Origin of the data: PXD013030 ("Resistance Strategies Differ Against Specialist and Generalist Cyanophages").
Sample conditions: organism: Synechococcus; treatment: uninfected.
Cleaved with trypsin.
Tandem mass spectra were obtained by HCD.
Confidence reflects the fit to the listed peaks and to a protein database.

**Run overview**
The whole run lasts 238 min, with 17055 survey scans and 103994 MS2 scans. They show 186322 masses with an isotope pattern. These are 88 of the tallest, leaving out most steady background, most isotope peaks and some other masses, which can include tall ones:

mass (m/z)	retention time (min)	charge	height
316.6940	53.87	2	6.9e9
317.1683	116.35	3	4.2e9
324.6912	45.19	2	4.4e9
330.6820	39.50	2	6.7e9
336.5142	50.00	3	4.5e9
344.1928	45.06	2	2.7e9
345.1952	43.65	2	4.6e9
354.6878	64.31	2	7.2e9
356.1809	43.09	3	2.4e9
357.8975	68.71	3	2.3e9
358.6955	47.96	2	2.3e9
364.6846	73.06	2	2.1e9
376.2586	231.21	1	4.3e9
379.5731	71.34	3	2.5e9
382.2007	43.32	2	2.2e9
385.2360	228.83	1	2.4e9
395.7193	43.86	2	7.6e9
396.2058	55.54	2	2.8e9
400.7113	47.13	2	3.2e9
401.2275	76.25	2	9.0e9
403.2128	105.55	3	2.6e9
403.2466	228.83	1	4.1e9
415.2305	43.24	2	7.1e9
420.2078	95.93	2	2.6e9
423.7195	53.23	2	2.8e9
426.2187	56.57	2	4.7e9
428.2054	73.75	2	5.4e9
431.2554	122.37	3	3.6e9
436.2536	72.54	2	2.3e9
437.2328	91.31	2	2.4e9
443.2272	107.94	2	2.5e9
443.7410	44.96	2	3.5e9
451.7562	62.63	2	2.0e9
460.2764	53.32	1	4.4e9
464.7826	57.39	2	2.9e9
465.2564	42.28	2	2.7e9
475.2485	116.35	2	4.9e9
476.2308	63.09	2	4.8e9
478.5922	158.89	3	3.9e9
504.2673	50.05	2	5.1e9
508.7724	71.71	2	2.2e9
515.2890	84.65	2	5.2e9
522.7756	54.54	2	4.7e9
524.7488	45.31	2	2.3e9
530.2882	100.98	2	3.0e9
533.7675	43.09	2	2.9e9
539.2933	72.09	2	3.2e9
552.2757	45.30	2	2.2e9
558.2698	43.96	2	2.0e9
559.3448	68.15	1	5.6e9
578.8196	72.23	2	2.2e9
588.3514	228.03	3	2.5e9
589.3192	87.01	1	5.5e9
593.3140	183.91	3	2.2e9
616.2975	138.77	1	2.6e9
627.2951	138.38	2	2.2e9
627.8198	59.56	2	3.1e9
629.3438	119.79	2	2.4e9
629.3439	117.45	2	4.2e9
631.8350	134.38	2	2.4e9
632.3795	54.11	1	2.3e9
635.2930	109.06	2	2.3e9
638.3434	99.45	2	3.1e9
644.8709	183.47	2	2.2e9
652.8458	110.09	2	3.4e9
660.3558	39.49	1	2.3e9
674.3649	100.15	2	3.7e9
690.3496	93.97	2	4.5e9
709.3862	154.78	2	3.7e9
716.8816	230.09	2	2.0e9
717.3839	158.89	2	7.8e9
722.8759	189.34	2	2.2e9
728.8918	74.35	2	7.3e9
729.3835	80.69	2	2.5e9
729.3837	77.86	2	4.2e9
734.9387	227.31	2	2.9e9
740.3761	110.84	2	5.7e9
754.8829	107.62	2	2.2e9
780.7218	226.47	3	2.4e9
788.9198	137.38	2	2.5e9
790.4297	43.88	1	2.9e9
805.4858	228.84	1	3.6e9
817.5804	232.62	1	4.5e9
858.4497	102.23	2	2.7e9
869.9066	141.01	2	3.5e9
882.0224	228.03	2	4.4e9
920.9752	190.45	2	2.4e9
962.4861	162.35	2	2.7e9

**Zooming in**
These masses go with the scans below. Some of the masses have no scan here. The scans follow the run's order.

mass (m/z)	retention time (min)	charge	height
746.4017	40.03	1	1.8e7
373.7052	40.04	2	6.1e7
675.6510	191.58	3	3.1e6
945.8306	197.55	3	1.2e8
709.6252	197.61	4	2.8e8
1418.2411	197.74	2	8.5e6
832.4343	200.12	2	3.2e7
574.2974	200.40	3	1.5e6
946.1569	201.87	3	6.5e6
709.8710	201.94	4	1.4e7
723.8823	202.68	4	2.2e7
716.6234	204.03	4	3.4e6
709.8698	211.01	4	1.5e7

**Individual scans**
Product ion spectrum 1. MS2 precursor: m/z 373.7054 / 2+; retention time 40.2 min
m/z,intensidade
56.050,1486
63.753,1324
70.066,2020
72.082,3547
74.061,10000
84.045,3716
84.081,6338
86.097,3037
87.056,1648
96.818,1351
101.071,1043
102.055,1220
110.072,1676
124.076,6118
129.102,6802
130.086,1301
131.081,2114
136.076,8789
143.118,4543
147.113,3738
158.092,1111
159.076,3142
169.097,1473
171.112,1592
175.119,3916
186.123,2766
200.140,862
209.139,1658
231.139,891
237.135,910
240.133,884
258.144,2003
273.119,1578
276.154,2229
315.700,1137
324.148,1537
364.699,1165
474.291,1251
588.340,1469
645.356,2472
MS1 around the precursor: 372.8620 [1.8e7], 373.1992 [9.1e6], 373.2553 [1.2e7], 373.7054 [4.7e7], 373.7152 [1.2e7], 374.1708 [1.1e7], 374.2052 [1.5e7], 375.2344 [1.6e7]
Identified fragments: 72.082: imm. V, 74.061: a1, 84.045: imm. E-H2O, 84.081: imm. K-NH3, 87.056: imm. N, 102.055: imm. E, 129.102: y1-H2O, 130.086: y1-NH3, 131.081: a2, 147.113: y1, 159.076: b2, 258.144: y2-H2O, 273.119: b3, 276.154: y2, 364.699: precursor-H2O 2+, 474.291: y4, 588.340: y5, 645.356: y6
Proposed peptides:
  TGNVVEK [99%]

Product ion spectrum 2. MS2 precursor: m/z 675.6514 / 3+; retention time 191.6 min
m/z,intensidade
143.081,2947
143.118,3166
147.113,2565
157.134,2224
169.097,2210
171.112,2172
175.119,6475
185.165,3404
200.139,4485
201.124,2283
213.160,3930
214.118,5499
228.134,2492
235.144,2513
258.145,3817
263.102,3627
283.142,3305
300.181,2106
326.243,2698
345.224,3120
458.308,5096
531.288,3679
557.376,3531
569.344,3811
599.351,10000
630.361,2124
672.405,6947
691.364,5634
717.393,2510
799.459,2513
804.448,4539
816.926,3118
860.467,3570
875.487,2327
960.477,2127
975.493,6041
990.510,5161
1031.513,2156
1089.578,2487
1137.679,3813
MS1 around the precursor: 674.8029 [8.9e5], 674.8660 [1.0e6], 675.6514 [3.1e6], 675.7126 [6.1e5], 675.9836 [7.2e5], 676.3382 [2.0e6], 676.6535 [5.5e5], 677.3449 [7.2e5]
Identified fragments: 143.081: b2, 175.119: y1, 345.224: y3, 458.308: y4, 557.376: y5, 672.405: y6, 860.467: y8, 975.493: y9
Proposed peptides:
  AASFGMAGEEVDGMDVLAVR [90%]
Probably co-isolated: FDVDAIASAISDK, 2+, precursor 676.34. Ions: 147.113: y1, 263.102: b2, 691.364: y7, 804.448: y8, 875.487: y9, 990.510: y10, 1089.578: y11

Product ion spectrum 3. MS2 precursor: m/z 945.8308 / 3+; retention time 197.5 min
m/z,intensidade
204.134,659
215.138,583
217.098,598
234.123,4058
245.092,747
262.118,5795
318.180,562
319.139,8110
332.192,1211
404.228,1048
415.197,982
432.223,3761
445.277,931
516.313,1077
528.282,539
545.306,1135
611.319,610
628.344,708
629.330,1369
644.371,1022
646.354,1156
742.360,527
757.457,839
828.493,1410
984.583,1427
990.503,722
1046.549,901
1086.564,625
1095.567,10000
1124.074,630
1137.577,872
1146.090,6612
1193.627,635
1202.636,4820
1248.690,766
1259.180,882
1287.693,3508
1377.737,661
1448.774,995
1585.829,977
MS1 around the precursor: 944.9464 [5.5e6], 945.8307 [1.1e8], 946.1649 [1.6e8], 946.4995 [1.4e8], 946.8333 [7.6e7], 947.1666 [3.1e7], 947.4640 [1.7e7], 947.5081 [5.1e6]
Identified fragments: 204.134: y2, 215.138: LT internal, 234.123: a2, 245.092: b2-NH3, 262.118: b2, 318.180: FGL internal, 319.139: b3, 332.192: y3, 404.228: a4, 415.197: b4-NH3, 432.223: b4, 445.277: y4, 516.313: y5, 528.282: b5-NH3, 545.306: b5, 628.344: b6-H2O, 629.330: b6-NH3, 644.371: y6, 646.354: b6, 742.360: PIEQHH internal, 757.457: y7, 828.493: y8, 984.583: y10, 990.503: y18 2+, 1086.564: y20-H2O 2+, 1095.567: y20 2+, 1137.577: y21-NH3 2+, 1146.090: y21 2+, 1193.627: y22-H2O 2+, 1202.636: y22 2+, 1248.690: y12, 1259.180: y23 2+, 1287.693: y24 2+, 1377.737: y13, 1448.774: y14, 1585.829: y15
Proposed peptides:
  NFGLLTPIEQHHAETYGVALQALQGK [99%]

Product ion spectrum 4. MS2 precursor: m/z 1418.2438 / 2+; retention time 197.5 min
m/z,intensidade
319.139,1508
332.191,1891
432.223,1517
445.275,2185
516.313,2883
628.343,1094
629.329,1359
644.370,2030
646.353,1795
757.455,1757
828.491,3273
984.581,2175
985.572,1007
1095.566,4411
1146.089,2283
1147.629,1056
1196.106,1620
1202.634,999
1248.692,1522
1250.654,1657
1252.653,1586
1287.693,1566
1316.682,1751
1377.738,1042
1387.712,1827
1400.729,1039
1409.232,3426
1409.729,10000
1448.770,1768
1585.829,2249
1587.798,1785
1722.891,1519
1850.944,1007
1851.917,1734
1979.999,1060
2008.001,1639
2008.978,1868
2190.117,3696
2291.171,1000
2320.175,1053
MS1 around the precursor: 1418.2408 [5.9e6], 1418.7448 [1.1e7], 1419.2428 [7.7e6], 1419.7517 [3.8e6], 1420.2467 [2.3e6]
The same neutral mass as scan 3, in a different charge state and at about the same time. Shared peaks include scan 3's y12, y13, y14, y15, y20 2+, y21 2+, y22 2+ and y24 2+.
Identified fragments: 319.139: b3, 332.191: y3, 432.223: b4, 445.275: y4, 516.313: y5, 628.343: b6-H2O, 629.329: b6-NH3, 644.370: y6, 646.353: b6, 757.455: y7, 828.491: y8, 984.581: y10, 1095.566: y20 2+, 1146.089: y21 2+, 1196.106: b22 2+, 1202.634: y22 2+, 1248.692: y12, 1250.654: b11, 1252.653: b23 2+, 1287.693: y24 2+, 1316.682: b24 2+, 1377.738: y13, 1387.712: b12, 1409.232: precursor-H2O 2+, 1409.729: precursor-NH3 2+, 1448.770: y14, 1585.829: y15, 1587.798: b14, 1722.891: y16, 1850.944: y17, 1979.999: y18, 2008.001: b18, 2190.117: y20, 2291.171: y21, 2320.175: b21
Proposed peptides:
  NFGLLTPIEQHHAETYGVALQALQGK [99%]

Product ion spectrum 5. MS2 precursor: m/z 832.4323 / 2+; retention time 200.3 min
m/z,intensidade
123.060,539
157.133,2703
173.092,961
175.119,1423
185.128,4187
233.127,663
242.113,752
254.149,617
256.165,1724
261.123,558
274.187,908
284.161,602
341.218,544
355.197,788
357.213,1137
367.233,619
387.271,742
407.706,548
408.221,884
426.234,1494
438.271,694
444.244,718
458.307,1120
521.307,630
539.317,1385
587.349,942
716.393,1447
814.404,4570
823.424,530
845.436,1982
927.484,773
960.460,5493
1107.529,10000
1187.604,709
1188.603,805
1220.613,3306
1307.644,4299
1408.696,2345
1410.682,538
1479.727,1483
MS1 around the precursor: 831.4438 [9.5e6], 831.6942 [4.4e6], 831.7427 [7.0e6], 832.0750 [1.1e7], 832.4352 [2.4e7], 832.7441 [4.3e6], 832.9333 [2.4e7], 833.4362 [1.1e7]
Identified fragments: 157.133: a2, 173.092: AT internal, 175.119: y1, 185.128: b2, 256.165: b3, 274.187: y2, 357.213: b4, 387.271: y3, 426.234: b5-H2O, 444.244: b5, 458.307: y4, 539.317: b6-H2O, 587.349: y5, 716.393: y6, 823.424: precursor-H2O 2+, 845.436: y7, 960.460: y8, 1107.529: y9, 1220.613: y10, 1307.644: y11, 1408.696: y12, 1479.727: y13
Proposed peptides:
  ALATSLFDEEEALVR [99%]

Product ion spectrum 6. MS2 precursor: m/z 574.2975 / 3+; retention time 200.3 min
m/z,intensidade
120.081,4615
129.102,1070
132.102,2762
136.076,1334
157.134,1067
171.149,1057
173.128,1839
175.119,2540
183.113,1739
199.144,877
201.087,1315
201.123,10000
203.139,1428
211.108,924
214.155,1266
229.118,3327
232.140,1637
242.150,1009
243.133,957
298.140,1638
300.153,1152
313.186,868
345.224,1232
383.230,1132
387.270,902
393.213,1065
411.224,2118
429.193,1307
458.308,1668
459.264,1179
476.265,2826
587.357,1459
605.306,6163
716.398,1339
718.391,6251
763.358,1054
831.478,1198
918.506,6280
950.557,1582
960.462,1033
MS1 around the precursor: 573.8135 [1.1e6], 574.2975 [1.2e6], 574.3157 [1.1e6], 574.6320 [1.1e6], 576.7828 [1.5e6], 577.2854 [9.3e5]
Compared with scan 5, the neutral mass is about 57.02 Da heavier. The peaks in common include scan 5's y1, y3, y4, y6 and y8. Moved by the same mass: that scan's b2 to 242.150, b3 to 313.186.
Identified fragments: 120.081: imm. F, 175.119: y1, 214.155: a2, 242.150: b2, 313.186: b3, 387.270: y3, 458.308: y4, 716.398: y6, 960.462: y8
Proposed peptides:
  (+57.02)-ALATSLFDEEEALVR [70%]

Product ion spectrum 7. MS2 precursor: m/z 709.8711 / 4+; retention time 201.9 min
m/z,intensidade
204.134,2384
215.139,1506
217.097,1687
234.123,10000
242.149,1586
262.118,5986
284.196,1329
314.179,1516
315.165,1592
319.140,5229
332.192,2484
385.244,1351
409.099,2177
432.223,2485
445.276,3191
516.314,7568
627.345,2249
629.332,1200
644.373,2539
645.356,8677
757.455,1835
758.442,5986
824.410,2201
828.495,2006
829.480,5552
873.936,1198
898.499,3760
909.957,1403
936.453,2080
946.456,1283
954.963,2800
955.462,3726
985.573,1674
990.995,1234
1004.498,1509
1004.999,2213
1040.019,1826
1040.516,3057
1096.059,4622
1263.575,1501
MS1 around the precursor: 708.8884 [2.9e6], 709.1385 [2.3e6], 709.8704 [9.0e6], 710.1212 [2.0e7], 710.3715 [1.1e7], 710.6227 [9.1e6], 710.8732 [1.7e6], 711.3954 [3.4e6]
Relative to scan 4, this peptide measures about 0.98 Da heavier. The peaks in common include that scan's b3, b4, y3, y4 and y5. Shifted by that mass, divided by the ion's charge: scan 4's y6 to 645.356, y7 to 758.442, y8 to 829.480, y10 to 985.573, y20 2+ to 1096.059.
Identified fragments: 204.134: y2, 215.139: LT internal, 234.123: a2, 242.149: LQ internal, 262.118: b2, 284.196: GLL internal, 315.165: y3-NH3, 319.140: b3, 332.192: y3, 385.244: GLLT internal, 432.223: b4, 445.276: y4, 516.314: y5, 629.332: b6-NH3, 645.356: y6, 758.442: y7, 829.480: y8, 946.456: b17-NH3 2+, 954.963: b17 2+, 955.462: b17 2+ 13C, 985.573: y10, 990.995: y18 2+, 1004.498: b18 2+, 1004.999: b18 2+ 13C, 1040.019: b19 2+, 1040.516: b19 2+ 13C, 1096.059: y20 2+
Proposed peptides:
  NFGLLTPIEQHHAETYGVALQ(+0.98)ALQGK [95%]

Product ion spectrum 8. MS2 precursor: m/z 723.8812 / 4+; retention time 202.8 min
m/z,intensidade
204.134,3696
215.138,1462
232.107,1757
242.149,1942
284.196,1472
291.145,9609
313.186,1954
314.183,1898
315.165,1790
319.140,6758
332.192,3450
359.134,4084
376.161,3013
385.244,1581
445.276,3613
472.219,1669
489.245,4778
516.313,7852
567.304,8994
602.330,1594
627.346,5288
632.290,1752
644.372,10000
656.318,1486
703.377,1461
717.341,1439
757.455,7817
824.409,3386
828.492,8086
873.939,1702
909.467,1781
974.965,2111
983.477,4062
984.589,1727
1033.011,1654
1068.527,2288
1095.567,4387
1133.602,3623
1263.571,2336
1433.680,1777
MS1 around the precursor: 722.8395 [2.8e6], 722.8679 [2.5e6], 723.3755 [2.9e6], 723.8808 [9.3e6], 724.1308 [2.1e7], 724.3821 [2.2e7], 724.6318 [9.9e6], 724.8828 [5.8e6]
Relative to scan 4, the neutral mass is about 57.02 Da heavier. Recurring here: that scan's y3, y4, y5, y6, y7, y8, y10 and y20 2+. Shifted by that mass: scan 4's b3 to 376.161, b4 to 489.245, b6 to 703.377.
Identified fragments: 204.134: y2, 215.138: LT internal, 242.149: LQ internal, 284.196: GLL internal, 291.145: a2, 313.186: ALQ internal, 314.183: y3-H2O, 315.165: y3-NH3, 319.140: b2, 332.192: y3, 359.134: b3-NH3, 376.161: b3, 385.244: GLLT internal, 445.276: y4, 472.219: b4-NH3, 489.245: b4, 516.313: y5, 602.330: b5, 627.346: y6-NH3, 644.372: y6, 703.377: b6, 757.455: y7, 828.492: y8, 974.965: b17-NH3 2+, 983.477: b17 2+, 984.589: y10, 1033.011: b18 2+, 1068.527: b19 2+, 1095.567: y20 2+
Proposed peptides:
  (+57.02)-NFGLLTPIEQHHAETYGVALQALQGK [70%]

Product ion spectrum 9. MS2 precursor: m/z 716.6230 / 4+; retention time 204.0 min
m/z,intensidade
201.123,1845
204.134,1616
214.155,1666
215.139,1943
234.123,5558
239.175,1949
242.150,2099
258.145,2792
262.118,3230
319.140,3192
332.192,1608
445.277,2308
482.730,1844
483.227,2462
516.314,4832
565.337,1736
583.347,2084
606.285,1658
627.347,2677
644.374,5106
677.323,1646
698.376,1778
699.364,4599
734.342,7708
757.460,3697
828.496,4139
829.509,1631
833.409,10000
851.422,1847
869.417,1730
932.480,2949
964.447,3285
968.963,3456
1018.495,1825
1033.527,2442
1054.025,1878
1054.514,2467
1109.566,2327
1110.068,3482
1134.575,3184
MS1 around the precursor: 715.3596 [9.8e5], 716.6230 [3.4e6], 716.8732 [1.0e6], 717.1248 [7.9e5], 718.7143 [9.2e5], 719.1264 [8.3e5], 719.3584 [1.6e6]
Identified fragments: 204.134: y2, 214.155: LQ-CO internal, 215.139: LT internal, 234.123: a2, 242.150: LQ internal, 262.118: b2, 319.140: b3, 332.192: y3, 445.277: y4, 516.314: y5, 627.347: y6-NH3, 644.374: y6, 757.460: y7, 828.496: y8, 968.963: b17 2+, 1018.495: b18 2+, 1054.025: b19 2+, 1109.566: y20 2+, 1110.068: y20 2+ 13C
Proposed peptides:
  NFGLLTPIEQHHAET(+27.99)YGVALQALQGK [30%]

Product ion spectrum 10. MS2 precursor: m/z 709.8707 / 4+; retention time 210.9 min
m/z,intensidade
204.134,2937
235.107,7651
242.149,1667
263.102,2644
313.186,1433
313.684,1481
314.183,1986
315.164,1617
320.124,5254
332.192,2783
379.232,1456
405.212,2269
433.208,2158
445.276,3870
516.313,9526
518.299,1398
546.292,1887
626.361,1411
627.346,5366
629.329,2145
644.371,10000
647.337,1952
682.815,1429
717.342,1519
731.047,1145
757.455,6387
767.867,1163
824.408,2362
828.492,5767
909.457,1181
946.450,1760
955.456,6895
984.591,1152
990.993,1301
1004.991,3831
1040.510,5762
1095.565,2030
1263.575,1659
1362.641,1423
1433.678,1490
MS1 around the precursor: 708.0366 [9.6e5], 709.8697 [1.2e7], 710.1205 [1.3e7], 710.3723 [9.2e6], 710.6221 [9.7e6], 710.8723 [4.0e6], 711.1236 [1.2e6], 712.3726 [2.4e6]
The same precursor as scan 7, but 9 min later. A modification may sit on another residue here, which would move the fragments between the two sites. The peaks in common include scan 7's y2, y3, y4 and y5.
Identified fragments: 204.134: y2, 235.107: a2, 242.149: LQ internal, 263.102: b2, 313.186: ALQ internal, 314.183: y3-H2O, 315.164: y3-NH3, 320.124: b3, 332.192: y3, 379.232: y7 2+, 405.212: a4, 433.208: b4, 445.276: y4, 516.313: y5, 518.299: a5, 546.292: b5, 627.346: y6-NH3, 629.329: b6-H2O, 644.371: y6, 647.337: b6, 757.455: y7, 828.492: y8, 946.450: b17-H2O 2+, 955.456: b17 2+, 984.591: y10, 1004.991: b18 2+, 1040.510: b19 2+, 1095.565: y20 2+
Proposed peptides:
  N(+0.98)FGLLTPIEQHHAETYGVALQALQGK [98%]

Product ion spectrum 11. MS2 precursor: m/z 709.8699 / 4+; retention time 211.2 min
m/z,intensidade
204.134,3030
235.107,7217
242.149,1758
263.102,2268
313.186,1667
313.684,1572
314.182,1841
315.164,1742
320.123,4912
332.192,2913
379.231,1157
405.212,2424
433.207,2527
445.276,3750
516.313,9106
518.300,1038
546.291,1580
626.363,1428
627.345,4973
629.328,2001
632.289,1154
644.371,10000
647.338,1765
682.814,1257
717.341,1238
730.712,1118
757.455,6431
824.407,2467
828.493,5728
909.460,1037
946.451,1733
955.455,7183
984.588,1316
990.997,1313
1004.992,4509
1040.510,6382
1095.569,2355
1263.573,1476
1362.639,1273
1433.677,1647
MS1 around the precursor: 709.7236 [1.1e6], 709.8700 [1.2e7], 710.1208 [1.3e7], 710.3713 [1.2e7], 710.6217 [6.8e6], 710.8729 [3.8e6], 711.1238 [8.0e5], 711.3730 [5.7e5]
Same precursor as scan 10 and at about the same time. Shared peaks include scan 10's y4, y5, y6, y7, y7 2+, y8, y10 and y20 2+.
Identified fragments: 204.134: y2, 235.107: a2, 242.149: LQ internal, 263.102: b2, 313.186: ALQ internal, 314.182: y3-H2O, 315.164: y3-NH3, 320.123: b3, 332.192: y3, 379.231: y7 2+, 405.212: a4, 433.207: b4, 445.276: y4, 516.313: y5, 518.300: a5, 546.291: b5, 627.345: y6-NH3, 629.328: b6-H2O, 644.371: y6, 647.338: b6, 730.712: y20 3+, 757.455: y7, 828.493: y8, 946.451: b17-H2O 2+, 955.455: b17 2+, 984.588: y10, 1004.992: b18 2+, 1040.510: b19 2+, 1095.569: y20 2+
Proposed peptides:
  N(+0.98)FGLLTPIEQHHAETYGVALQALQGK [98%]

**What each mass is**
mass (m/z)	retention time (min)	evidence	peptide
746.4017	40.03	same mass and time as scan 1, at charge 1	TGNVVEK
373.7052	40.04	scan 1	TGNVVEK
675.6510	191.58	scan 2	AASFGMAGEEVDGMDVLAVR
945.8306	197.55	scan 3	NFGLLTPIEQHHAETYGVALQALQGK
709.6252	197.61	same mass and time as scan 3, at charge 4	NFGLLTPIEQHHAETYGVALQALQGK
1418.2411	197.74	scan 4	NFGLLTPIEQHHAETYGVALQALQGK
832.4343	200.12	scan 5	ALATSLFDEEEALVR
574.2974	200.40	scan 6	(+57.02)-ALATSLFDEEEALVR (uncertain)
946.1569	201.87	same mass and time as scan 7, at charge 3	NFGLLTPIEQHHAETYGVALQ(+0.98)ALQGK
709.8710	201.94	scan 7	NFGLLTPIEQHHAETYGVALQ(+0.98)ALQGK
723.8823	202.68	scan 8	(+57.02)-NFGLLTPIEQHHAETYGVALQALQGK (uncertain)
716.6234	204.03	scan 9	NFGLLTPIEQHHAET(+27.99)YGVALQALQGK (only a guess)
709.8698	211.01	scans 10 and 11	N(+0.98)FGLLTPIEQHHAETYGVALQALQGK